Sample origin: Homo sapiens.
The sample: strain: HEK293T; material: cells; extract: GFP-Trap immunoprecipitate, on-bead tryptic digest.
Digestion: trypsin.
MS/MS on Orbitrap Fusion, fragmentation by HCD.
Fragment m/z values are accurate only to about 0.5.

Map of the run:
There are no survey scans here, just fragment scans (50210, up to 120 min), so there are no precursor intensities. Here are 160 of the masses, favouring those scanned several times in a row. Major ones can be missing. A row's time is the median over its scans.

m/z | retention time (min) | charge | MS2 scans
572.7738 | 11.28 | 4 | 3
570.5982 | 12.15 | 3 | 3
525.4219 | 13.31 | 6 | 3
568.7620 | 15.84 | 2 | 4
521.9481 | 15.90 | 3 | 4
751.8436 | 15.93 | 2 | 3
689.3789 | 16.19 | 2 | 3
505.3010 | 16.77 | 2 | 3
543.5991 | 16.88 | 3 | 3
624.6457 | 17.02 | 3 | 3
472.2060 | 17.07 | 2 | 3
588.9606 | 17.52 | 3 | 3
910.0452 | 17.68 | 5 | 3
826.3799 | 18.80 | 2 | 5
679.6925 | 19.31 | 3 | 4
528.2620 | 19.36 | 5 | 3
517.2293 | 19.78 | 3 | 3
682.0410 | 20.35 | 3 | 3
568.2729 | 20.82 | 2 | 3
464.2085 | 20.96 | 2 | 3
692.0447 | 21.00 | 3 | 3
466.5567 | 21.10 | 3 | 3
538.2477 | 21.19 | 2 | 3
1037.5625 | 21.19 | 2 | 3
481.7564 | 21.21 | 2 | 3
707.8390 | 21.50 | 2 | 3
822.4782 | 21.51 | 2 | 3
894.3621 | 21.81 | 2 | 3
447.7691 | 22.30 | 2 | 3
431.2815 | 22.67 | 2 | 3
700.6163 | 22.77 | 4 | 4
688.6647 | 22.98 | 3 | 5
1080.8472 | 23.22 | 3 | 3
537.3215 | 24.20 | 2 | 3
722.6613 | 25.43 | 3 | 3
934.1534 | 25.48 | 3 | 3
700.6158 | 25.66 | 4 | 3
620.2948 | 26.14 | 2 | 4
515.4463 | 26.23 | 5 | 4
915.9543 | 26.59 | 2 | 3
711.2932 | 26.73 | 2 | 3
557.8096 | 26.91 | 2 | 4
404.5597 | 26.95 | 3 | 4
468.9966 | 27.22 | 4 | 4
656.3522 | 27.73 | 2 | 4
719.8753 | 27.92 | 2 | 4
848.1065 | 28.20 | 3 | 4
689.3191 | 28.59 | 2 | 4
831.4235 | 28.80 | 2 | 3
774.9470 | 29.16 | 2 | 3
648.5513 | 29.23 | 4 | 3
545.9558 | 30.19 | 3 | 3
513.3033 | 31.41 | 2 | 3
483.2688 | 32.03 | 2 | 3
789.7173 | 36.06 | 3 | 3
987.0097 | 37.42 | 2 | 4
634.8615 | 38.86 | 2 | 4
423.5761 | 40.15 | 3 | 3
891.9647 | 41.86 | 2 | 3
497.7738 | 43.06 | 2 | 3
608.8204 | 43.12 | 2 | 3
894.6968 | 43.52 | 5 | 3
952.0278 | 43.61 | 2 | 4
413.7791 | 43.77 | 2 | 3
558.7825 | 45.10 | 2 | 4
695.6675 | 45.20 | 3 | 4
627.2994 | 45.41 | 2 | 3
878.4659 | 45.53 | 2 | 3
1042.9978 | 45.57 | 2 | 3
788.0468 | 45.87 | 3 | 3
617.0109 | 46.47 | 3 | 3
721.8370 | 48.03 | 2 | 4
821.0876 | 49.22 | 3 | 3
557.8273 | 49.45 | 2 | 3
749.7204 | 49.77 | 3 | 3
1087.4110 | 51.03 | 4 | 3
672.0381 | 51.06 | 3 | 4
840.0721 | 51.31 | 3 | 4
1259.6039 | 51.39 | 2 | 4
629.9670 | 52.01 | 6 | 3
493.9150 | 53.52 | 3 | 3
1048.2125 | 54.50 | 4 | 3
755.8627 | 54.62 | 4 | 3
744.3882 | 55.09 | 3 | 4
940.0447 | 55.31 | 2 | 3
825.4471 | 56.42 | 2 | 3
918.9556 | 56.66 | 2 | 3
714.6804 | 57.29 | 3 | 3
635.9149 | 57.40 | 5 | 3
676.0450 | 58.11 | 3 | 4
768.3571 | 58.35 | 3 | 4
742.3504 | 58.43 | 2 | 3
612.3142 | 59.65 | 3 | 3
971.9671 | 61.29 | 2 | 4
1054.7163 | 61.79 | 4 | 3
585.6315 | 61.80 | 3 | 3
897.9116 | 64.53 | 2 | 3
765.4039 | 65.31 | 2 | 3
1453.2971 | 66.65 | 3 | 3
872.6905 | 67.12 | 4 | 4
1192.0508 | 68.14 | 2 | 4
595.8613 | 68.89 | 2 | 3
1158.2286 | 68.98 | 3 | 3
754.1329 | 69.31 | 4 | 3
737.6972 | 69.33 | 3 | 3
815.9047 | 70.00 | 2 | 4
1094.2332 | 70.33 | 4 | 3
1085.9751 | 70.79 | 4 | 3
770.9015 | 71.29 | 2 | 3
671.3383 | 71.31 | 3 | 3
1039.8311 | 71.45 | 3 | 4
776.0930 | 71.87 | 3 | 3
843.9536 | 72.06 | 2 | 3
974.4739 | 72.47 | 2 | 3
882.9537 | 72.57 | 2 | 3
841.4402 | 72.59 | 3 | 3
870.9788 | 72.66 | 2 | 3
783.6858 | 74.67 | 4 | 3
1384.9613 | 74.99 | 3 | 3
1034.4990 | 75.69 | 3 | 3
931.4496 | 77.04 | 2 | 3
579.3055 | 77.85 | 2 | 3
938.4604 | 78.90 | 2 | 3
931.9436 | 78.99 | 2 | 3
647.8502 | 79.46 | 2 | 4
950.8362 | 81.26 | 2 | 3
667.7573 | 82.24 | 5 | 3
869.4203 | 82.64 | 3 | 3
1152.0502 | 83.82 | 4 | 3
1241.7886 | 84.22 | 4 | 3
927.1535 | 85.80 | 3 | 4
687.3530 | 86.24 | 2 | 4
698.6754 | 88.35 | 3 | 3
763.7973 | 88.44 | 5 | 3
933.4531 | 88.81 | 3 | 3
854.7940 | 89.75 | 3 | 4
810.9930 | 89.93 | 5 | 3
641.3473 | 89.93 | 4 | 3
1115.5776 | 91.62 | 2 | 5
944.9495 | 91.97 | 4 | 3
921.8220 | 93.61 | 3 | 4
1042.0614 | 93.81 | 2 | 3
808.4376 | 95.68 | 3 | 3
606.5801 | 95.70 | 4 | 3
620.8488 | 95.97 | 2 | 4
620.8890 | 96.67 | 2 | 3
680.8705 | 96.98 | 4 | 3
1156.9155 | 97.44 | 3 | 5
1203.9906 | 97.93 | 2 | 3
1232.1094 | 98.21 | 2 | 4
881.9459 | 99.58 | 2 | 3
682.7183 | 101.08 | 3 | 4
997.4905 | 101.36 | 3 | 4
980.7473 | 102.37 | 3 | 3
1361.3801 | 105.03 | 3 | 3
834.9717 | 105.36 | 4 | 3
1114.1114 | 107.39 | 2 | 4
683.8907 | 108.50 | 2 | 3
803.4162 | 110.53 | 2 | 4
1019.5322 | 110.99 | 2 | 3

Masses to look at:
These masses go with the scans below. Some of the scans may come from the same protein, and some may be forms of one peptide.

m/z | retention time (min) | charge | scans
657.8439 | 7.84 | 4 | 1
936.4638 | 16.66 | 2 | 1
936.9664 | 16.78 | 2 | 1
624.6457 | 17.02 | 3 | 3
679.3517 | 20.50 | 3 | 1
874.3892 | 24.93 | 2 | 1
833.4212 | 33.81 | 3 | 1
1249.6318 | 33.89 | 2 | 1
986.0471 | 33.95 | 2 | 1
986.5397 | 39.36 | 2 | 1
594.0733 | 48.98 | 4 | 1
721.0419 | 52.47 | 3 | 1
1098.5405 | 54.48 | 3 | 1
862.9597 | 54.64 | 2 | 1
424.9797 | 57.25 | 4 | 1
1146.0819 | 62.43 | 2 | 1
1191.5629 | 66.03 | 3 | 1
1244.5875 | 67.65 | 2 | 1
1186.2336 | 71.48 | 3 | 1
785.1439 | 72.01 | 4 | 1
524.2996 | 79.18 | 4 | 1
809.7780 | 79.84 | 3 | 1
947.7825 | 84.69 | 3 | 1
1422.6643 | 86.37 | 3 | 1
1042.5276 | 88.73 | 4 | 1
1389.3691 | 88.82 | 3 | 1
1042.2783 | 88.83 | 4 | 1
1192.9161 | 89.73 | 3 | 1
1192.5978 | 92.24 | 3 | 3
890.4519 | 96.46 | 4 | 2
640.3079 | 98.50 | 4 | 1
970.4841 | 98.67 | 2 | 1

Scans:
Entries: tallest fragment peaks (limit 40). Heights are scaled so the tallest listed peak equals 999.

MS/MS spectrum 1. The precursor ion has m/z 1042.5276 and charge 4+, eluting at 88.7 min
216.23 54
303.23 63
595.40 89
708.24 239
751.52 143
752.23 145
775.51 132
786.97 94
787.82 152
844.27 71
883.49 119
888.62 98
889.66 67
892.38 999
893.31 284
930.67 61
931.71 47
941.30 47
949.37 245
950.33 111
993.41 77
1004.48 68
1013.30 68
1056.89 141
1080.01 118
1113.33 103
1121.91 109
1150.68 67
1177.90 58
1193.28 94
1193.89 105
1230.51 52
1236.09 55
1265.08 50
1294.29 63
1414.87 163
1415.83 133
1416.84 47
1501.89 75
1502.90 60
Ion assignments: 303.23 -> y2 +QR, 775.51 -> y7, 888.62 -> y8 +L, 1414.87 -> y13, 708.24 -> y13^2, 1501.89 -> y14 +S, 751.52 -> y14^2, 786.97 -> y15^2 +A, 892.38 -> y17^2 +PL, 949.37 -> y18^2 +N, 1013.30 -> y19^2 +Q, 1056.89 -> y20^2 +S, 1177.90 -> y22^2 +IE, 1080.01 -> y29^3, 1150.68 -> y31^3 +LV, 1236.09 -> y34^3 +QGA, 1265.08 -> y35^3 +S, 930.67 -> b10, 889.66 -> y8 13C, 931.71 -> b10 13C, 1415.83 -> y13 13C
Sequences that fit:
1) ADTSSQGALVFLSKDYEIESQNPLASPTNTLLGSAKEQR selected as M+1, 65%
2) ADTSSQGALVFLSKDYEIESQNPLASPTN(+0.98)TLLGSAKEQR, 10%
3) ADTSSQGALVFLSKDYEIESQN(+0.98)PLASPTNTLLGSAKEQR, 10%

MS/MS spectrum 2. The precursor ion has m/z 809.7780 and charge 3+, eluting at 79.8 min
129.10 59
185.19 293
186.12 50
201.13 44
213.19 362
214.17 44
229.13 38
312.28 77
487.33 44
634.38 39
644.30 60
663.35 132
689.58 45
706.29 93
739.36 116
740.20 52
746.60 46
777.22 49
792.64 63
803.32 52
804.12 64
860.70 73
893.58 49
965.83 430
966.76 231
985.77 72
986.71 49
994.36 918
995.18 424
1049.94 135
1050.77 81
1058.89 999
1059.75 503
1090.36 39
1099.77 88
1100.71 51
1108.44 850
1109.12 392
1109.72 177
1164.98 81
Ion assignments: 487.33 -> y4, 634.38 -> y5 +F, 893.58 -> y7 +MQ, 746.60 -> y12^2, 860.70 -> y14^2 +NN, 965.83 -> y16^2 +PL, 644.30 -> y16^3, 994.36 -> y17^2 +G, 663.35 -> y17^3, 1058.89 -> y18^2 +E, 706.29 -> y18^3, 1108.44 -> y19^2 +V, 739.36 -> y19^3, 1164.98 -> y20^2 +L, 213.19 -> b2 +VL, 312.28 -> b3 +V, 185.19 -> a2
Sequences that fit:
1) VLVEGPLNNLRESLMQFSKPR, 99%

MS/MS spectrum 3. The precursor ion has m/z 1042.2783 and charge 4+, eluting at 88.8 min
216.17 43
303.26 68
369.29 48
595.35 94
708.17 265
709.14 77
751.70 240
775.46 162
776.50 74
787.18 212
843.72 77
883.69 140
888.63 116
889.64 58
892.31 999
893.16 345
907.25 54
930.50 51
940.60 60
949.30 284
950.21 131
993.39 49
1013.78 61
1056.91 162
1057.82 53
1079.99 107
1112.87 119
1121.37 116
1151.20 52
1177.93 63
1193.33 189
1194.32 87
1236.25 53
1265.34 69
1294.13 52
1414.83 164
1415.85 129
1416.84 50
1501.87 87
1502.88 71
Ion assignments: 303.26 -> y2 +QR, 775.46 -> y7, 888.63 -> y8 +L, 1414.83 -> y13, 708.17 -> y13^2, 1501.87 -> y14 +S, 751.70 -> y14^2, 787.18 -> y15^2 +A, 843.72 -> y16^2 +L, 892.31 -> y17^2 +P, 949.30 -> y18^2 +N, 1056.91 -> y20^2 +SQ, 1121.37 -> y21^2 +E, 1177.93 -> y22^2 +I, 1079.99 -> y29^3, 930.50 -> b10, 907.25 -> b17^2, 1112.87 -> y30^3 or y21-17^2, 776.50 -> y7 13C, 889.64 -> y8 13C, 1415.85 -> y13 13C
Sequences that fit:
1) ADTSSQGALVFLSKDYEIESQNPLASPTNTLLGSAKEQR, 90%

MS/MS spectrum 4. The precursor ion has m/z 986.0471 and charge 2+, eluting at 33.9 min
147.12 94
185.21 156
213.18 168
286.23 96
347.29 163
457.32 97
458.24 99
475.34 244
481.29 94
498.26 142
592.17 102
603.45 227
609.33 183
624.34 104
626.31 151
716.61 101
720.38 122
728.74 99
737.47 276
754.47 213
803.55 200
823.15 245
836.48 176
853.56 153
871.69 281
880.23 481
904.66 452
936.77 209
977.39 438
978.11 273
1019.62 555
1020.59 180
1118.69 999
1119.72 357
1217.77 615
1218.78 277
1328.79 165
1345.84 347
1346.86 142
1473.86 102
Ion assignments: 147.12 -> y1 +K, 347.29 -> y3 +TV, 475.34 -> y4 +Q, 603.45 -> y5 +K, 716.61 -> y6 +L, 803.55 -> y7 +S, 904.66 -> y8 +T, 1019.62 -> y9 +D, 1118.69 -> y10 +V, 1217.77 -> y11 +V, 1345.84 -> y12 +Q, 1473.86 -> y13 +Q, 823.15 -> y15^2 +GN, 880.23 -> y16^2 +N, 936.77 -> y17^2 +L, 213.18 -> b2 +VL, 498.26 -> b5 +NGN, 626.31 -> b6 +Q, 754.47 -> b7 +Q, 853.56 -> b8 +V, 457.32 -> y4-18, 458.24 -> y4-17, 1328.79 -> y12-17, 481.29 -> b5-17, 609.33 -> b6-17, 836.48 -> b8-17, 185.21 -> a2, 737.47 -> b7-17 or y13^2, 977.39 -> precursor-18^2, 1020.59 -> y9 13C, 1119.72 -> y10 13C, 1218.78 -> y11 13C, 1346.86 -> y12 13C
Sequences that fit:
1) VLNGNQQVVDTSLKQTVK, 99%

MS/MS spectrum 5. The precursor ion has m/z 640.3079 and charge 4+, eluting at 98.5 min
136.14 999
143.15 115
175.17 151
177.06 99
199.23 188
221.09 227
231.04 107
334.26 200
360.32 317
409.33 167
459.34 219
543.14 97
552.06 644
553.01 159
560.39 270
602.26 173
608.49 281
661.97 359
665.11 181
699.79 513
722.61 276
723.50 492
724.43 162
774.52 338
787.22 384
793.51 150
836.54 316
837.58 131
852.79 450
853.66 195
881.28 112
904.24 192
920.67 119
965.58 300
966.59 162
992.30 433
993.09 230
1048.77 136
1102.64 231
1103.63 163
Ion assignments: 175.17 -> y1 +R, 360.32 -> y3 +GK, 459.34 -> y4 +V, 560.39 -> y5 +T, 723.50 -> y6 +Y, 836.54 -> y7 +I, 965.58 -> y8 +E, 1102.64 -> y9 +H, 552.06 -> y9^2, 608.49 -> y10^2 +I, 665.11 -> y11^2 +L, 722.61 -> y12^2 +D, 787.22 -> y13^2 +E, 852.79 -> y14^2 +M, 221.09 -> b2 +YG, 334.26 -> b3 +I, 136.14 -> immonium Y, 724.43 -> y6 13C, 837.58 -> y7 13C, 966.59 -> y8 13C, 1103.63 -> y9 13C
Sequences that fit:
1) YGIIC(+305.07)MEDLIHEIYTVGKR, 85%

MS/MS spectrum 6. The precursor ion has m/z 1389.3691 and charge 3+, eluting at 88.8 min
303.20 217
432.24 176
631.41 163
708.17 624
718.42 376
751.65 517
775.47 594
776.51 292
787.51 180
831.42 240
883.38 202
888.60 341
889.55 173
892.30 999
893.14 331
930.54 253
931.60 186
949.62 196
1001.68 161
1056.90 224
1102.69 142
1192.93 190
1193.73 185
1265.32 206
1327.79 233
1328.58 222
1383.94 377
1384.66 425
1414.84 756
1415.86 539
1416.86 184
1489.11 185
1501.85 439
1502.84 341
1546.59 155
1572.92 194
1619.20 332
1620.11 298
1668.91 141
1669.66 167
Same neutral mass as scan 3, in a different charge state and at about the same time. Shared peaks include that scan's y7, y8, y13, y13^2, y14, y14^2, y17^2 and y20^2.
Ion assignments: 303.20 -> y2 +QR, 432.24 -> y3 +E, 631.41 -> y5 +AK, 718.42 -> y6 +S, 775.47 -> y7 +G, 888.60 -> y8 +L, 1001.68 -> y9 +L, 1102.69 -> y10 +T, 1414.84 -> y13 +PTN, 708.17 -> y13^2, 1501.85 -> y14 +S, 751.65 -> y14^2, 1572.92 -> y15 +A, 892.30 -> y17^2 +PL, 1056.90 -> y20^2 +SQN, 1489.11 -> y27^2, 1619.20 -> y29^2 +FL, 1327.79 -> y37^3, 831.42 -> b9, 930.54 -> b10 +V, 1192.93 -> b22^2 or y33^3, 776.51 -> y7 13C, 889.55 -> y8 13C, 931.60 -> b10 13C, 1415.86 -> y13 13C, 1502.84 -> y14 13C
Sequences that fit:
1) ADTSSQGALVFLSKDYEIESQNPLASPTNTLLGSAKEQR, 90%

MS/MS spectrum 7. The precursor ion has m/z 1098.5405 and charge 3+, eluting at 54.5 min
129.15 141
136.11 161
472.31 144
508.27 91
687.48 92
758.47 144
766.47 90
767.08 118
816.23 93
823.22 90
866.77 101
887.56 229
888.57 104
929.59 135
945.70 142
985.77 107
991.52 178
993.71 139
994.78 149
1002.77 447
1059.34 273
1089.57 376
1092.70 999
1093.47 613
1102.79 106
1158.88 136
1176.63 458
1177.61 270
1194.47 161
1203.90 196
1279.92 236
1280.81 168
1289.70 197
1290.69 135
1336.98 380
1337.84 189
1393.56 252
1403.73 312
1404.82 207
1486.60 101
Ion assignments: 472.31 -> y4, 687.48 -> y6 +TN, 758.47 -> y7 +A, 887.56 -> y8 +E, 1089.57 -> y10 +SD, 1176.63 -> y11 +S, 1289.70 -> y12 +L, 1403.73 -> y13 +N, 766.47 -> y14^2 +K, 823.22 -> y15^2 +L, 866.77 -> y16^2 +S, 1158.88 -> y21^2, 1194.47 -> y22^2 +A, 1279.92 -> y24^2 +GN, 1336.98 -> y25^2 +N, 1393.56 -> y26^2 +L, 929.59 -> y26^3, 1486.60 -> y28^2 +GE, 991.52 -> y28^3, 508.27 -> b5, 945.70 -> b18^2, 1002.77 -> b19^2 +N, 1059.34 -> b20^2 +L, 1102.79 -> b21^2 +S, 1203.90 -> b23^2 +SD, 993.71 -> b19-18^2, 136.11 -> immonium Y, 888.57 -> y8 13C, 1177.61 -> y11 13C, 1290.69 -> y12 13C, 1404.82 -> y13 13C
Sequences that fit:
1) TGYGELNGNAGEREISLKNLSSDEATNPISR selected as M+1, 75%
2) TGYGELN(+0.98)GNAGEREISLKNLSSDEATNPISR, 15%
3) TGYGELNGNAGEREISLKN(+0.98)LSSDEATNPISR, 5%
A deamidated peptide is hard to tell from a heavier isotope of the unmodified one.

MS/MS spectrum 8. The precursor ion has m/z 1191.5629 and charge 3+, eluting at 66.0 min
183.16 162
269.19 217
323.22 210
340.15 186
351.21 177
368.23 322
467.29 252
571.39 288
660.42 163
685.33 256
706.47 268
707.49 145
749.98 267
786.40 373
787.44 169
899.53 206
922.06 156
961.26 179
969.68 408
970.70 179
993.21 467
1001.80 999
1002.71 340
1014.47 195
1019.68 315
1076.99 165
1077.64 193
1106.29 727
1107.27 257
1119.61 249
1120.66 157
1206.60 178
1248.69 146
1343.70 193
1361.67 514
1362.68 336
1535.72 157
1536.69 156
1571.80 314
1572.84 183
Ion assignments: 351.21 -> y3 +M(+15.99)GK, 571.39 -> y5 +GY, 685.33 -> y6 +N, 786.40 -> y7 +T, 899.53 -> y8 +I, 1119.61 -> y10 +GY, 1206.60 -> y11 +S, 1535.72 -> y14 +TNN, 1001.80 -> y19^2, 1106.29 -> y21^2 +PI, 1248.69 -> b12, 1361.67 -> b13 +I, 1571.80 -> b15 +PI, 969.68 -> b19^2, 1019.68 -> b20^2 +V, 1014.47 -> b10-18, 1343.70 -> b13-18, 961.26 -> b19-18^2, 787.44 -> y7 13C, 1120.66 -> y10 13C, 1362.68 -> b13 13C, 1536.69 -> y14 13C, 1572.84 -> b15 13C
Sequences that fit:
1) SGENQSVDKSDTIPIPNGVVTNNSGYITNGYM(+15.99)GK, 90%

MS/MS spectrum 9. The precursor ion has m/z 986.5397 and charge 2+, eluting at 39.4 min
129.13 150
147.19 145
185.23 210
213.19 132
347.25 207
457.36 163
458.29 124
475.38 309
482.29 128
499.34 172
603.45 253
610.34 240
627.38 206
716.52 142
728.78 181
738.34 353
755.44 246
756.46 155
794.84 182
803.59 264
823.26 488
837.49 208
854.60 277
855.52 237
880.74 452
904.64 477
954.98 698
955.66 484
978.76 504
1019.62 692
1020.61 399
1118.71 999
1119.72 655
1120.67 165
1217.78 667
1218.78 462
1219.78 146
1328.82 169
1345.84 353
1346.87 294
Against scan 4, the neutral mass is about 0.99 Da heavier. Shared peaks include that scan's y6, y7, y8, y9, y10, y11, y12 and y15^2.
Ion assignments: 147.19 -> y1 +K, 347.25 -> y3 +TV, 475.38 -> y4 +Q, 603.45 -> y5 +K, 716.52 -> y6 +L, 803.59 -> y7 +S, 904.64 -> y8 +T, 1019.62 -> y9 +D, 1118.71 -> y10 +V, 1217.78 -> y11 +V, 1345.84 -> y12 +Q, 794.84 -> y14^2 +NQ, 823.26 -> y15^2 +G, 880.74 -> y16^2 +N(+0.98), 213.19 -> b2 +VL, 499.34 -> b5 +N(+0.98)GN, 627.38 -> b6 +Q, 755.44 -> b7 +Q, 854.60 -> b8 +V, 129.13 -> y1-18, 457.36 -> y4-18, 1328.82 -> y12-17, 482.29 -> b5-17, 610.34 -> b6-17, 738.34 -> b7-17, 837.49 -> b8-17, 185.23 -> a2, 756.46 -> b7 13C, 1020.61 -> y9 13C, 1119.72 -> y10 13C, 1218.78 -> y11 13C, 1346.87 -> y12 13C
Sequences that fit:
1) VLN(+0.98)GNQQVVDTSLKQTVK, 85%
2) VLNGN(+0.98)QQVVDTSLKQTVK, 10%
The doubt is over which residue is modified.

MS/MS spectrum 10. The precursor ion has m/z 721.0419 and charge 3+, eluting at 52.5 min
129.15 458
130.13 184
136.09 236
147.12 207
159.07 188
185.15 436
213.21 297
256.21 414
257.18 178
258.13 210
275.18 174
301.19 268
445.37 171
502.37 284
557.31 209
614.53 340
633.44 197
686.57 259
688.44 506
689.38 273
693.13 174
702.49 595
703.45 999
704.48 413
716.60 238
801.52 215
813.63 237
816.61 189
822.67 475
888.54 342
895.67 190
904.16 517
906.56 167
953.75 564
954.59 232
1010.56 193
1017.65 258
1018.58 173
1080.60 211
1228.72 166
Ion assignments: 147.12 -> y1 +K, 275.18 -> y2 +Q, 502.37 -> y4 +NL, 688.44 -> y5 +W, 801.52 -> y6 +I, 888.54 -> y7 +S, 1017.65 -> y8 +E, 703.45 -> y11^2 +KEM, 822.67 -> y13^2 +HT, 904.16 -> y14^2 +Y, 953.75 -> y15^2 +V, 256.21 -> b3 +AAI, 129.15 -> y1-18, 258.13 -> y2-17, 813.63 -> y13-18^2, 136.09 -> immonium Y, 159.07 -> immonium W, 689.38 -> y5 13C, 1018.58 -> y8 13C
Sequences that fit:
1) AAIVYHTKEMESIWNLQK, 99%

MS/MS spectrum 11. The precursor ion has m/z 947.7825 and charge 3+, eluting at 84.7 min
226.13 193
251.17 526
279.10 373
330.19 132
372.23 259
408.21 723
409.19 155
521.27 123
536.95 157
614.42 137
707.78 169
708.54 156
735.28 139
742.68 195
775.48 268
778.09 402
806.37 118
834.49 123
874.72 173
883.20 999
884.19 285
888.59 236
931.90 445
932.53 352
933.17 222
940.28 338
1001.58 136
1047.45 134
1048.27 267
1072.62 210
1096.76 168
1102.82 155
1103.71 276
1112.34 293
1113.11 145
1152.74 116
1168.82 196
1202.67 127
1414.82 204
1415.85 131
Compared with scan 3, this peptide measures about 1324.76 Da lighter. Recurring here: scan 3's y7, y8, y13 and y13^2.
Ion assignments: 775.48 -> y7, 888.59 -> y8 +L, 1001.58 -> y9 +L, 1102.82 -> y10 +T, 1414.82 -> y13 +PTN, 707.78 -> y13^2, 931.90 -> y17^2, 1096.76 -> y20^2 +SQN, 279.10 -> b2 +DY, 408.21 -> b3 +E, 521.27 -> b4 +I, 614.42 -> y5-17, 742.68 -> y14-98^2, 778.09 -> y15-98^2, 834.49 -> y16-98^2, 874.72 -> y16-18^2, 940.28 -> y18-98^2, 1112.34 -> y21-98^2, 1168.82 -> y22-98^2, 251.17 -> a2, 883.20 -> y17-98^2 or y16^2, 409.19 -> b3 13C, 1415.85 -> y13 13C
Sequences that fit:
1) DYEIESQNPLAS(+79.97)PTNTLLGSAKEQR, 98%

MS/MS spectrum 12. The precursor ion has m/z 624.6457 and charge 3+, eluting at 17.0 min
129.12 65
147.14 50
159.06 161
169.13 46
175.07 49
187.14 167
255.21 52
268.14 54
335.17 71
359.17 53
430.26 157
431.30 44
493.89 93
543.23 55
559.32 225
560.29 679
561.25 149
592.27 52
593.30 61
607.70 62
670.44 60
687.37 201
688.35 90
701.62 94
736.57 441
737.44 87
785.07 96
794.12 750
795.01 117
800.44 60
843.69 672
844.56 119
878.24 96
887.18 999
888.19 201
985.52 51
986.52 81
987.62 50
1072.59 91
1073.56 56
Ion assignments: 175.07 -> y1 +R, 359.17 -> y3 +SP, 430.26 -> y4 +A, 559.32 -> y5 +E, 687.37 -> y6 +Q, 800.44 -> y7 +L, 736.57 -> y15^2, 794.12 -> y16^2 +D, 843.69 -> y17^2 +V, 887.18 -> y18^2 +S, 187.14 -> b2 +VS, 985.52 -> b11, 1072.59 -> b12 +S, 593.30 -> b13^2 +L, 255.21 -> y2-17, 785.07 -> y16-18^2, 169.13 -> b2-18, 268.14 -> b3-18, 159.06 -> a2, 431.30 -> y4 13C, 688.35 -> y6 13C
Sequences that fit:
1) VSVDAGRGGGESLQEASPR, 99%

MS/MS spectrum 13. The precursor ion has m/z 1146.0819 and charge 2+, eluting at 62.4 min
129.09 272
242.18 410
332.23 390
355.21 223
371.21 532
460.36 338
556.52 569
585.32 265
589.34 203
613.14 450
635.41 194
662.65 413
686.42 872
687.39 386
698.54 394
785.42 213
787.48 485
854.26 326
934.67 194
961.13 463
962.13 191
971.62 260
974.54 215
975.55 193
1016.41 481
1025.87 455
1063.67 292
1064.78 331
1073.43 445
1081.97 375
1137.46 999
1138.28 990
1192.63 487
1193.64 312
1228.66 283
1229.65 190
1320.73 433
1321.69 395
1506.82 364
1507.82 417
Ion assignments: 332.23 -> y3 +ANK, 460.36 -> y4 +K, 589.34 -> y5 +E, 686.42 -> y6 +P, 787.48 -> y7 +T, 1063.67 -> y9 +FE, 1192.63 -> y10 +E, 1320.73 -> y11 +K, 1506.82 -> y12 +W, 854.26 -> y14^2 +SL, 961.13 -> y16^2 +VD, 1025.87 -> y17^2 +E, 242.18 -> b2 +LQ, 371.21 -> b3 +E, 585.32 -> b5 +VD, 785.42 -> b7 +SL, 971.62 -> b8 +W, 1228.66 -> b10 +KE, 129.09 -> y1-18, 1137.46 -> precursor-18^2, 687.39 -> y6 13C, 1193.64 -> y10 13C, 1229.65 -> b10 13C, 1321.69 -> y11 13C, 1507.82 -> y12 13C
Sequences that fit:
1) LQEVDSLWKEFETPEKANK, 99%

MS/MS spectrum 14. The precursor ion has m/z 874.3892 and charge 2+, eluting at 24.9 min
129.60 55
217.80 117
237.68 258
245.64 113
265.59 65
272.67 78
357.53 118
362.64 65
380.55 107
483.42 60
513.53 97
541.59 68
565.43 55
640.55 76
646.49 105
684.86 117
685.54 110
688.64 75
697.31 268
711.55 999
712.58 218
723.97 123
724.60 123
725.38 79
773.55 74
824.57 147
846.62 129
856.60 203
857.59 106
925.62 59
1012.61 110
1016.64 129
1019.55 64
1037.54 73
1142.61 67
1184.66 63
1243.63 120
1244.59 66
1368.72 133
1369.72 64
Ion assignments: 362.64 -> y3 +SKK, 513.53 -> y4 +C(+47.98), 711.55 -> y6 +PT, 824.57 -> y7 +L, 925.62 -> y8 +T, 1012.61 -> y9 +S, 1184.66 -> y11 +GD, 684.86 -> y13^2 +PS, 380.55 -> b3 +TYD, 1037.54 -> b10, 1019.55 -> b10-18, 1368.72 -> y13 or b13-18, 712.58 -> y6 13C
Sequences that fit:
1) TYDPSGDSTLPTC(+47.98)SKK, 85%

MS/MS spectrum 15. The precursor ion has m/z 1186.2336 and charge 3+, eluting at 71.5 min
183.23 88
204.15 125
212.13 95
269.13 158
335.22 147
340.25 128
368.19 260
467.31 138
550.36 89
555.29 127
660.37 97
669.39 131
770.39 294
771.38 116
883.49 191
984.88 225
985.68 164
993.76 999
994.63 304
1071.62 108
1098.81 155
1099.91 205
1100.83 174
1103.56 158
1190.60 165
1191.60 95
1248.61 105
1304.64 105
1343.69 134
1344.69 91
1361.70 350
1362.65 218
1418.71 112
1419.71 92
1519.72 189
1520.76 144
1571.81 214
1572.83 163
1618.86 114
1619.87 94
Relative to scan 8, the neutral mass is about 15.99 Da lighter. The peaks in common include scan 8's b12, b13 and b15. Shifted by that mass: scan 8's y3 to 335.22, y5 to 555.29, y6 to 669.39, y7 to 770.39, y8 to 883.49.
Ion assignments: 204.15 -> y2 +GK, 335.22 -> y3 +M, 555.29 -> y5 +GY, 669.39 -> y6 +N, 770.39 -> y7 +T, 883.49 -> y8 +I, 1103.56 -> y10 +GY, 1190.60 -> y11 +S, 1304.64 -> y12 +N, 1418.71 -> y13 +N, 1519.72 -> y14 +T, 1618.86 -> y15 +V, 993.76 -> y19^2, 1098.81 -> y21^2 +PI, 1248.61 -> b12, 1361.70 -> b13 +I, 1571.81 -> b15 +PI, 1343.69 -> b13-18, 771.38 -> y7 13C, 1191.60 -> y11 13C, 1344.69 -> b13-18 13C, 1362.65 -> b13 13C, 1419.71 -> y13 13C, 1520.76 -> y14 13C, 1572.83 -> b15 13C, 1619.87 -> y15 13C
Sequences that fit:
1) SGENQSVDKSDTIPIPNGVVTNNSGYITNGYMGK, 90%

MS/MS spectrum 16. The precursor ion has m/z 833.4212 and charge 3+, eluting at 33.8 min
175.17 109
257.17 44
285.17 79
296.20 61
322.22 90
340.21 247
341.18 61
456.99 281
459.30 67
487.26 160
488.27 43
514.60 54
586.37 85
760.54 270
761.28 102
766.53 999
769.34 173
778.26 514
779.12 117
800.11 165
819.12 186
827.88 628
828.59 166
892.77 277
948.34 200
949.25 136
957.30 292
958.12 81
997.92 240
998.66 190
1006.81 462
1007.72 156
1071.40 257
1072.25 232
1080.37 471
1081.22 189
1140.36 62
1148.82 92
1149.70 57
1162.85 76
Ion assignments: 175.17 -> y1 +R, 456.99 -> y7^2, 514.60 -> y8^2 +D, 778.26 -> y13^2, 892.77 -> y16^2 +GGD, 957.30 -> y17^2 +E, 1006.81 -> y18^2 +V, 1080.37 -> y19^2 +F, 1148.82 -> y20^2 +H, 800.11 -> y21^3 +T, 340.21 -> b3 +TTH, 487.26 -> b4 +F, 586.37 -> b5 +V, 1162.85 -> b21^2, 322.22 -> b3-18, 459.30 -> a4, 766.53 -> y6-18 or y20^3, 827.88 -> precursor-18^3, 488.27 -> b4 13C
Sequences that fit:
1) TTHFVEGGDAGNREDQINRLIR, 90%

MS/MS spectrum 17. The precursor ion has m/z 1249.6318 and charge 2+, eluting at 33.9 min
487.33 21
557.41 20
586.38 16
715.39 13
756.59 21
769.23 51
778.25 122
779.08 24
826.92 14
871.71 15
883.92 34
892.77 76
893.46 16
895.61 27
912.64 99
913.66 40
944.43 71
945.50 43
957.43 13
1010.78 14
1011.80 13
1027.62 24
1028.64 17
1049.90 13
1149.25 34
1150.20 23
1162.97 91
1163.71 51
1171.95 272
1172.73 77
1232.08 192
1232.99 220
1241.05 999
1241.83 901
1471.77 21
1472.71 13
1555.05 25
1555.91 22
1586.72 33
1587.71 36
Same neutral mass as scan 16, in a different charge state and at about the same time. Shared peaks include scan 16's b4, b5, b21^2, y13^2 and y16^2.
Ion assignments: 557.41 -> y4, 912.64 -> y7 +QIN, 1027.62 -> y8 +D, 1555.05 -> y13, 778.25 -> y13^2, 892.77 -> y16^2 +GGD, 487.33 -> b4, 586.38 -> b5 +V, 715.39 -> b6 +E, 944.43 -> b9 +GGD, 1471.77 -> b14, 1586.72 -> b15 +D, 1162.97 -> b21^2, 895.61 -> y7-17, 1241.05 -> precursor-18^2, 913.66 -> y7 13C, 945.50 -> b9 13C, 1028.64 -> y8 13C, 1472.71 -> b14 13C, 1555.91 -> y13 13C, 1587.71 -> b15 13C
Sequences that fit:
1) TTHFVEGGDAGNREDQINRLIR, 90%

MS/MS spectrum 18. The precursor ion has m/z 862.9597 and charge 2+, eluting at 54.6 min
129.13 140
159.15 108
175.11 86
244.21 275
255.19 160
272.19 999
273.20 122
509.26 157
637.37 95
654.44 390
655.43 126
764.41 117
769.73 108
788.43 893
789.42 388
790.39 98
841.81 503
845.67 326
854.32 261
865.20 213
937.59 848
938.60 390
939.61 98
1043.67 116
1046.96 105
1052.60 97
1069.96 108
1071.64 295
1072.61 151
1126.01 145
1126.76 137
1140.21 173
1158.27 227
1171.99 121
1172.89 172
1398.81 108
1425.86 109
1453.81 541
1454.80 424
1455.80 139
Ion assignments: 175.11 -> y1 +R, 272.19 -> y2 +P, 654.44 -> y6, 937.59 -> y9 +GLI, 1052.60 -> y10 +D, 1398.81 -> y13 +SQM, 788.43 -> b7, 1071.64 -> b10 +GLI, 1453.81 -> b14, 255.19 -> y2-17, 637.37 -> y6-17, 1043.67 -> a10, 1425.86 -> a14, 854.32 -> precursor-18^2, 789.42 -> b7 13C, 938.60 -> y9 13C, 1072.61 -> b10 13C, 1454.80 -> b14 13C
Sequences that fit:
1) GIRSQMDGLIPGVEPR, 90%

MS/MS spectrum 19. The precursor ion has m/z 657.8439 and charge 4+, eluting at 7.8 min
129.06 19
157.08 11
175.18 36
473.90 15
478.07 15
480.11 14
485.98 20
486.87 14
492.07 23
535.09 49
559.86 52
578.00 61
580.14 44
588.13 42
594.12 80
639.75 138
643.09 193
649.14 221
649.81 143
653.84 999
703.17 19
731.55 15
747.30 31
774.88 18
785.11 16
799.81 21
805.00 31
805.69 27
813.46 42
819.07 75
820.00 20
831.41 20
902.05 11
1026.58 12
Ion assignments: no assignments
Sequences that fit: unknown

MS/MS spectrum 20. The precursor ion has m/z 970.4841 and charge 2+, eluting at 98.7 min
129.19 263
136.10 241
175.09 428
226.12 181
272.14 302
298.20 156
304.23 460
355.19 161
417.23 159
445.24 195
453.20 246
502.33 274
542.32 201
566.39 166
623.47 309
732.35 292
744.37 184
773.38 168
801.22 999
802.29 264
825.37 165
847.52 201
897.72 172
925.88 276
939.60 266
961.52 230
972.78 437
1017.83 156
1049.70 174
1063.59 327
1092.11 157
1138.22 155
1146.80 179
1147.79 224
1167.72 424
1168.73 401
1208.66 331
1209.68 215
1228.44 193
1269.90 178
Ion assignments: 175.09 -> y1 +R, 304.23 -> y2 +E, 732.35 -> y6, 847.52 -> y7 +D, 502.33 -> y8^2 +R, 623.47 -> y10^2 +LE, 744.37 -> y12^2 +LE, 801.22 -> y13^2 +L, 453.20 -> b4, 566.39 -> b5 +L, 1208.66 -> b10, 961.52 -> precursor-18^2, 1209.68 -> b10 13C
Sequences that fit:
1) (-17.03)-QLDLLELERDAEVEER, 99%

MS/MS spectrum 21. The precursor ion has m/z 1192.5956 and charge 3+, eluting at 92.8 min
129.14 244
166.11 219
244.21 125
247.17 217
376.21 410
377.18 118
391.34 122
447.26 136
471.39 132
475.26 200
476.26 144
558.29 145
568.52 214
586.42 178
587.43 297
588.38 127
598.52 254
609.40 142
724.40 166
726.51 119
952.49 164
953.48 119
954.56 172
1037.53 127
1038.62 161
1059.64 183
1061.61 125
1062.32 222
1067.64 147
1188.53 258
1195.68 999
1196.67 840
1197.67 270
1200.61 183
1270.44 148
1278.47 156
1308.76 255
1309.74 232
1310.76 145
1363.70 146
Ion assignments: 244.21 -> y2 +PK, 391.34 -> y3 +F, 587.43 -> y5 +PV, 724.40 -> y6 +H, 954.56 -> y8 +TE, 1195.68 -> y11 +PSG, 598.52 -> y11^2, 1308.76 -> y12 +I, 1188.53 -> y23^2, 1067.64 -> y30^3, 247.17 -> b2 +VM(+15.99), 376.21 -> b3 +E, 475.26 -> b4 +V, 1037.53 -> b9, 1200.61 -> b10 +Y, 129.14 -> y1-18, 558.29 -> b5-18, 447.26 -> a4, 377.18 -> b3 13C, 588.38 -> y5 13C, 1196.67 -> y11 13C, 1309.74 -> y12 13C
Sequences that fit:
1) VM(+15.99)EVTFQGEYPATLVSQGAEIIPSGTEHPVFPK selected as M+1, 40%
2) VM(+15.99)EVTFQGEYPATLVSQ(+0.98)GAEIIPSGTEHPVFPK, 35%
A deamidated peptide is hard to tell from a heavier isotope of the unmodified one.

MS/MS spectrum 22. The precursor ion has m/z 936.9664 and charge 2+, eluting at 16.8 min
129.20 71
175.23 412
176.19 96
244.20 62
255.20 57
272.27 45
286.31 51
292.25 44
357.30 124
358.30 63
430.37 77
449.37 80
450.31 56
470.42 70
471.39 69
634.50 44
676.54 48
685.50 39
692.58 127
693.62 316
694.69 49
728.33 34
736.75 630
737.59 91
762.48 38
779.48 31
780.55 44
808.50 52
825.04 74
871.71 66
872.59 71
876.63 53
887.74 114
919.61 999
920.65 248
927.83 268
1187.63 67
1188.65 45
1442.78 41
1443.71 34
Ion assignments: 175.23 -> y1 +R, 272.27 -> y2 +P, 430.37 -> y4 +AS, 887.74 -> y8, 1187.63 -> y12, 736.75 -> y15^2 +AGR, 286.31 -> b3 +VSV, 685.50 -> b7, 1442.78 -> b15, 255.20 -> y2-17, 927.83 -> precursor-18^2, 1188.65 -> y12 13C, 1443.71 -> b15 13C
Sequences that fit:
1) VSVDAGRGGGESLQEASPR selected as M+1, 90%

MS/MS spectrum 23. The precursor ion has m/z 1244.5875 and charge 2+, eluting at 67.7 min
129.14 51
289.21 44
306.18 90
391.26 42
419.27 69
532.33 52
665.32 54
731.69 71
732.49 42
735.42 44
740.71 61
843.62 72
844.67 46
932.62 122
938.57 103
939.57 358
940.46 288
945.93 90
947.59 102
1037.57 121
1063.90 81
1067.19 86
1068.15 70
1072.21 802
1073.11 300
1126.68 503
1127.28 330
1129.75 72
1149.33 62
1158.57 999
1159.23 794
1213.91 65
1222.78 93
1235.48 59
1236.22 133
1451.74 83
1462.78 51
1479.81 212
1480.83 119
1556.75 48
Ion assignments: 289.21 -> y2 +NR, 1037.57 -> y10, 1556.75 -> y15, 932.62 -> b8, 1451.74 -> b13
Sequences that fit:
1) TVLAIRYDAFGEDSSSAMGVENR, 60%

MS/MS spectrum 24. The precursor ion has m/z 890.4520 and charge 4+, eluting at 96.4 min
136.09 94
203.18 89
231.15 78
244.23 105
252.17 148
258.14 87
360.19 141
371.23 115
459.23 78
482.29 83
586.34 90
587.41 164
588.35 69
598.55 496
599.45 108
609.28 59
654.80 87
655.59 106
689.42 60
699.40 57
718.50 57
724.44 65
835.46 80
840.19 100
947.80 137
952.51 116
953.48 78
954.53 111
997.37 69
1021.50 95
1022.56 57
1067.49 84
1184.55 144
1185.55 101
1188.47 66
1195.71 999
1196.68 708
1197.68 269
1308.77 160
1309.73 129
Ion assignments: 244.23 -> y2 +PK, 587.41 -> y5 +PVF, 724.44 -> y6 +H, 954.53 -> y8 +TE, 1195.71 -> y11 +PSG, 598.55 -> y11^2, 1308.77 -> y12 +I, 654.80 -> y12^2, 840.19 -> y16^2, 947.80 -> y18^2 +SQ, 997.37 -> y19^2 +V, 1188.47 -> y23^2, 1067.49 -> y30^3, 231.15 -> b2 +VM, 360.19 -> b3 +E, 459.23 -> b4 +V, 1021.50 -> b9, 1184.55 -> b10 +Y, 689.42 -> b6-18, 203.18 -> a2, 136.09 -> immonium Y, 588.35 -> y5 13C, 1022.56 -> b9 13C, 1185.55 -> b10 13C, 1196.68 -> y11 13C, 1309.73 -> y12 13C
Sequences that fit:
1) VMEVTFQGEYPATLVSQGAEIIPSGTEHPVFPK, 90%

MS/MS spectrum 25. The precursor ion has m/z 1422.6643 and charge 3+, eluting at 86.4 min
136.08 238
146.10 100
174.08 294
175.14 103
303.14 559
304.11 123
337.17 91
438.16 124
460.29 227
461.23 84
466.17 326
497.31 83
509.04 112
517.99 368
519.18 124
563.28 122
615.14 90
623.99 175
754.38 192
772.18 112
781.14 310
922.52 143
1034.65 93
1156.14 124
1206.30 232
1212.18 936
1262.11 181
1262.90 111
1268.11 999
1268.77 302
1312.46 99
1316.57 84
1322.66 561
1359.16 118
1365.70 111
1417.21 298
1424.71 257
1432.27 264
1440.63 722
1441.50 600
Ion assignments: 175.14 -> y1 +R, 460.29 -> y3 +RE, 1034.65 -> y8, 517.99 -> y8^2, 623.99 -> y10^2 +PD, 781.14 -> y13^2 +GQE, 1312.46 -> y23^2, 922.52 -> y25^3 +AA, 1440.63 -> y27^2 +GG, 174.08 -> b1 +(+42.01)-M, 303.14 -> b2 +E, 466.17 -> b3 +Y, 563.28 -> b4 +P, 146.10 -> a1, 438.16 -> a3, 136.08 -> immonium Y, 461.23 -> y3 13C
Sequences that fit:
1) (+42.01)-MEYPAPATVQAADGGAAGPYSSSELLEGQEPDGVRFDRER, 90%

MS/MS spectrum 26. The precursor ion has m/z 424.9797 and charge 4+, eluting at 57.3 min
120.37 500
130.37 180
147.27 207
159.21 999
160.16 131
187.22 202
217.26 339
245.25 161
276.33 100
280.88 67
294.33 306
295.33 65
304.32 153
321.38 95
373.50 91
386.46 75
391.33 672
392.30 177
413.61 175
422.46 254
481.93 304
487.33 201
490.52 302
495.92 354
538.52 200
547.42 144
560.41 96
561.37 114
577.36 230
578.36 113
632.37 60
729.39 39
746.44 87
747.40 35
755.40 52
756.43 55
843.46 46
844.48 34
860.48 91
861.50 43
Ion assignments: 147.27 -> y1 +K, 294.33 -> y2 +F, 391.33 -> y3 +P, 577.36 -> y4 +W, 304.32 -> b2 +RF, 561.37 -> b4 +KE, 632.37 -> b5 +A, 746.44 -> b6 +N, 860.48 -> b7 +N, 729.39 -> b6-17, 843.46 -> b7-17, 276.33 -> a2, 120.37 -> immonium F, 159.21 -> immonium W, 392.30 -> y3 13C, 578.36 -> y4 13C, 747.40 -> b6 13C, 861.50 -> b7 13C
Sequences that fit:
1) RFKEANNFLWPFK, 99%

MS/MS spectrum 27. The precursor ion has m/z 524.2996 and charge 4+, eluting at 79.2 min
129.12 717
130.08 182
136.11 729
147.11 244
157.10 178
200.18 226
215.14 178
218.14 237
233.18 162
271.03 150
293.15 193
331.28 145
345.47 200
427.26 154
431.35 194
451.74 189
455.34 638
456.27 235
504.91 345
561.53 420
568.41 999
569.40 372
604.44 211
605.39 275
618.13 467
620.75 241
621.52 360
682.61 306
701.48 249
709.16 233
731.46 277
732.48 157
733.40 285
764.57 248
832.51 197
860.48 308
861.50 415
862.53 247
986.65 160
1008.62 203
Ion assignments: 147.11 -> y1 +K, 218.14 -> y2 +A, 604.44 -> y6, 733.40 -> y7 +E, 861.50 -> y8 +K, 1008.62 -> y9 +F, 504.91 -> y9^2, 561.53 -> y10^2 +L, 618.13 -> y11^2 +L, 682.61 -> y12^2 +E, 271.03 -> b2 +NR, 568.41 -> b5 +IAI, 731.46 -> b6 +Y, 860.48 -> b7 +E, 129.12 -> y1-18, 200.18 -> y2-18, 427.26 -> a4, 832.51 -> a7, 455.34 -> b4 or y12^3, 136.11 -> immonium Y, 569.40 -> b5 13C, 732.48 -> b6 13C, 862.53 -> y8 13C
Sequences that fit:
1) NRIAIYELLFKEGVMVAK, 99%

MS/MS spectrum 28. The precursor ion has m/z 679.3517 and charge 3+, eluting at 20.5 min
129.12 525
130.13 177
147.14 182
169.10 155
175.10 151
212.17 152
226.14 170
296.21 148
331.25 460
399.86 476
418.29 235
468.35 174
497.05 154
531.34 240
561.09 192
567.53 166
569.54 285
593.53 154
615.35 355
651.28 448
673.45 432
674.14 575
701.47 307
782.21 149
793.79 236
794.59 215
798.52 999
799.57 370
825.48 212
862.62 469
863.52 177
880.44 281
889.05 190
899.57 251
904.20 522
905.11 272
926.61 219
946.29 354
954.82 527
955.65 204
Ion assignments: 147.14 -> y1 +K, 793.79 -> y15^2, 904.20 -> y17^2 +GY, 954.82 -> y18^2 +T, 889.05 -> b17^2, 129.12 -> y1-18, 212.17 -> b2-18, 673.45 -> precursor-18^3
Sequences that fit:
1) KTGYGELNGNAGEREISLK, 90%

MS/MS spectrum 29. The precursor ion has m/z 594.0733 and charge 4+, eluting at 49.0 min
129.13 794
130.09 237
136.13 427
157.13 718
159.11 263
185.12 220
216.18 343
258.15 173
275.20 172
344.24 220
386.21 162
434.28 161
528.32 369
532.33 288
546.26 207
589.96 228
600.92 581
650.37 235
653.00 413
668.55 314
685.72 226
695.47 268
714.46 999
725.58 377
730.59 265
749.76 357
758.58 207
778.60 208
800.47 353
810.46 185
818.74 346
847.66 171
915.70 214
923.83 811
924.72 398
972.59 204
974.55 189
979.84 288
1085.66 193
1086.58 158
Ion assignments: 275.20 -> y2 +QK, 532.33 -> y4 +KE, 695.47 -> y5 +Y, 972.59 -> y7 +NY, 1085.66 -> y8 +L, 668.55 -> y10^2 +HL, 725.58 -> y11^2 +N, 818.74 -> y12^2 +W, 546.26 -> y12^3, 923.83 -> y14^2 +PL, 730.59 -> y17^3 +SKQ, 185.12 -> b2 +AL, 528.32 -> b5 +SKQ, 758.58 -> b13^2, 129.13 -> y1-18, 258.15 -> y2-17, 386.21 -> y3-18, 157.13 -> a2, 589.96 -> precursor-18^4, 136.13 -> immonium Y, 159.11 -> immonium W, 1086.58 -> y8 13C
Sequences that fit:
1) ALSKQPLWNHLLNYYKEQK, 99%

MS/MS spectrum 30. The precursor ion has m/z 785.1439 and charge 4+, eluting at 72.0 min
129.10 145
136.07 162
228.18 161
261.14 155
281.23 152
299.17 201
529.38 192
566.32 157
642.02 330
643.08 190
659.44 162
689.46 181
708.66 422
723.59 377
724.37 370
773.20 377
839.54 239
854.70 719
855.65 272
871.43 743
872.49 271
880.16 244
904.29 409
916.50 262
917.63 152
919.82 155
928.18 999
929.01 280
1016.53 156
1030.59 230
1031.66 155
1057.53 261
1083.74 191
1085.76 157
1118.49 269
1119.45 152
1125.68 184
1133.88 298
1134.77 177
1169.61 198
Ion assignments: 659.44 -> y6, 916.50 -> y9 +GVT, 1030.59 -> y10 +N, 708.66 -> y14^2, 773.20 -> y15^2 +E, 854.70 -> y16^2 +Y, 928.18 -> y17^2 +F, 1133.88 -> y21^2, 566.32 -> b5, 871.43 -> b8 +SAF, 1169.61 -> b11 +PSN, 642.02 -> b12^2 +I, 129.10 -> y1-18, 228.18 -> y2-18, 136.07 -> immonium Y, 872.49 -> b8 13C, 917.63 -> y9 13C, 1031.66 -> y10 13C
Sequences that fit:
1) M(+15.99)HPALSAFPSNIFYEGSLQNGVTAADRVK selected as M+1, 80%
2) M(+15.99)HPALSAFPSNIFYEGSLQN(+0.98)GVTAADRVK, 10%
A deamidated peptide is hard to tell from a heavier isotope of the unmodified one.

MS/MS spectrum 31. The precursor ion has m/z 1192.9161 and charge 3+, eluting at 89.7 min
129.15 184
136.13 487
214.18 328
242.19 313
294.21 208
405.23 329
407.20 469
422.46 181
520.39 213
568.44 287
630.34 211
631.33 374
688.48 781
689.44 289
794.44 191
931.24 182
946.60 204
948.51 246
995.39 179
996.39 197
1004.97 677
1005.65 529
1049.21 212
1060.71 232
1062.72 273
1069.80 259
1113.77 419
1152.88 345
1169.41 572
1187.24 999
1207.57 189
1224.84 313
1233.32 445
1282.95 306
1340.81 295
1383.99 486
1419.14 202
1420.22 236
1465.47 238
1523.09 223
Ion assignments: 294.21 -> y2 +FK, 407.20 -> y3 +L, 520.39 -> y4 +L, 688.48 -> y6 +PA, 1062.72 -> y10, 1340.81 -> y12 +YD, 1004.97 -> y18^2, 1069.80 -> y19^2 +E, 1169.41 -> y21^2 +AQ, 1233.32 -> y22^2 +Q, 1282.95 -> y23^2 +V, 1383.99 -> y25^2 +SD, 1465.47 -> y26^2 +Y, 1523.09 -> y27^2 +D, 242.19 -> b2 +QL, 405.23 -> b3 +Y, 129.15 -> y1-18, 1060.71 -> y19-18^2, 630.34 -> b5-18, 631.33 -> b5-17, 794.44 -> b6-17, 996.39 -> b8-17, 931.24 -> b16-18^2, 214.18 -> a2, 1187.24 -> precursor-18^3, 136.13 -> immonium Y, 689.44 -> y6 13C
Sequences that fit:
1) QLYQDYSDVQAQEPNVKETYDSSSLPALLFK, 99%

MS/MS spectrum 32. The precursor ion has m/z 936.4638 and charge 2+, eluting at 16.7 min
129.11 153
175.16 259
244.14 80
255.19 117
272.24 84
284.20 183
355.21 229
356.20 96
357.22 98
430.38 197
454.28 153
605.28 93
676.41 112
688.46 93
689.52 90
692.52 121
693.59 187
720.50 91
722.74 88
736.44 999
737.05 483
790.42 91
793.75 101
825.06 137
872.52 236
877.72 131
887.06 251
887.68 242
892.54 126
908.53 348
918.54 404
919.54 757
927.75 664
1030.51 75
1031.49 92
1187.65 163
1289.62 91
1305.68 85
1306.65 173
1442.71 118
The same neutral mass as scan 12, at another charge and at about the same time. Recurring here: scan 12's y1, y4, y15^2 and y18^2.
Ion assignments: 175.16 -> y1 +R, 272.24 -> y2 +P, 430.38 -> y4 +AS, 887.68 -> y8, 1187.65 -> y12, 736.44 -> y15^2 +AGR, 887.06 -> y18^2 +SVD, 1442.71 -> b15, 255.19 -> y2-17, 454.28 -> b5-18, 927.75 -> precursor-18^2
Sequences that fit:
1) VSVDAGRGGGESLQEASPR, 90%

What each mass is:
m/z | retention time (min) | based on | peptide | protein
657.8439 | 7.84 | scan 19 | not assigned | -
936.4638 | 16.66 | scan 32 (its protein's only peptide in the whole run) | VSVDAGRGGGESLQEASPR | RBM10 (rests on one peptide)
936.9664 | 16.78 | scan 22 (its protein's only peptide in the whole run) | VSVDAGRGGGESLQEASPR selected as M+1 | RBM10 (rests on one peptide)
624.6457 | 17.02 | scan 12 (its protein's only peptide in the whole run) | VSVDAGRGGGESLQEASPR | RBM10 (rests on one peptide)
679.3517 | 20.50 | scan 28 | KTGYGELNGNAGEREISLK | NUFIP2
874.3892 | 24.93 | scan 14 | TYDPSGDSTLPTC(+47.98)SKK | NOP58
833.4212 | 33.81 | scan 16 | TTHFVEGGDAGNREDQINRLIR | RPL7
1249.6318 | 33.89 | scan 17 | TTHFVEGGDAGNREDQINRLIR | RPL7
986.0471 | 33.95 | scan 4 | VLNGNQQVVDTSLKQTVK | NUFIP2
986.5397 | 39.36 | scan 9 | VLN(+0.98)GNQQVVDTSLKQTVK (site uncertain) | NUFIP2
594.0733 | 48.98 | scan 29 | ALSKQPLWNHLLNYYKEQK | UPF1
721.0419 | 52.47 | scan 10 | AAIVYHTKEMESIWNLQK | NUFIP2
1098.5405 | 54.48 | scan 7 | TGYGELNGNAGEREISLKNLSSDEATNPISR selected as M+1 (uncertain) | NUFIP2
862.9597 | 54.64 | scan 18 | GIRSQMDGLIPGVEPR | NOP58
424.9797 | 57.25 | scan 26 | RFKEANNFLWPFK | RPL7
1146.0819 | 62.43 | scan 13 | LQEVDSLWKEFETPEKANK | NOP58
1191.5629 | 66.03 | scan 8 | SGENQSVDKSDTIPIPNGVVTNNSGYITNGYM(+15.99)GK | NUFIP2
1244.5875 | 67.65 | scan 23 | TVLAIRYDAFGEDSSSAMGVENR (uncertain) | NOP58, if the peptide is right
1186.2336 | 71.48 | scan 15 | SGENQSVDKSDTIPIPNGVVTNNSGYITNGYMGK | NUFIP2
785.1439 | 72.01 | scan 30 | M(+15.99)HPALSAFPSNIFYEGSLQNGVTAADRVK selected as M+1 (uncertain) | UPF1
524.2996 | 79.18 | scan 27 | NRIAIYELLFKEGVMVAK | RPS10
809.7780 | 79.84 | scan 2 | VLVEGPLNNLRESLMQFSKPR | UPF1
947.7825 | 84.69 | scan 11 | DYEIESQNPLAS(+79.97)PTNTLLGSAKEQR | NUFIP2
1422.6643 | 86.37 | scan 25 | (+42.01)-MEYPAPATVQAADGGAAGPYSSSELLEGQEPDGVRFDRER | ZNF346
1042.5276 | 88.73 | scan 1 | ADTSSQGALVFLSKDYEIESQNPLASPTNTLLGSAKEQR selected as M+1 (modification uncertain) | NUFIP2
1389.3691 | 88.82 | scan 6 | ADTSSQGALVFLSKDYEIESQNPLASPTNTLLGSAKEQR | NUFIP2
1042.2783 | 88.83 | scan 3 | ADTSSQGALVFLSKDYEIESQNPLASPTNTLLGSAKEQR | NUFIP2
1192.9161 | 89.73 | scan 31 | QLYQDYSDVQAQEPNVKETYDSSSLPALLFK | CENPU
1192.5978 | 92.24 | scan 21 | VM(+15.99)EVTFQGEYPATLVSQGAEIIPSGTEHPVFPK selected as M+1 (only a guess) | NUFIP2, if the peptide is right
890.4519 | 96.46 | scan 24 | VMEVTFQGEYPATLVSQGAEIIPSGTEHPVFPK | NUFIP2
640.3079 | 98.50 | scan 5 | YGIIC(+305.07)MEDLIHEIYTVGKR | RPL7
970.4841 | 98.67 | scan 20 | (-17.03)-QLDLLELERDAEVEER | IGHMBP2

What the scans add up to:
- Scans 1, 3, 4, 6, 7, 8, 9, 10, 11, 15, 24 and 28: 8 peptides of FMR1-interacting protein NUFIP2 (NUFIP2, Q7Z417). These scans cover residues 91-140, 172-205, 531-563, 604-642 and 660-677 of its 695 residues. Scan 21 may belong here too.
- Scans 2, 29 and 30: 3 peptides of Regulator of nonsense transcripts 1 (UPF1, Q92900). These scans cover residues 715-743 and 889-928 of its 1129 residues.
- Scans 5, 16, 17 and 26: 3 peptides of Large ribosomal subunit protein uL30 (RPL7, P18124). These scans cover residues 182-212 and 224-245 of its 248 residues.
- Scans 13, 14 and 18: 3 peptides of Nucleolar protein 58 (NOP58, Q9Y2X3). These scans cover residues 22-40, 118-133 and 427-442 of its 529 residues. Scan 23 may belong here too.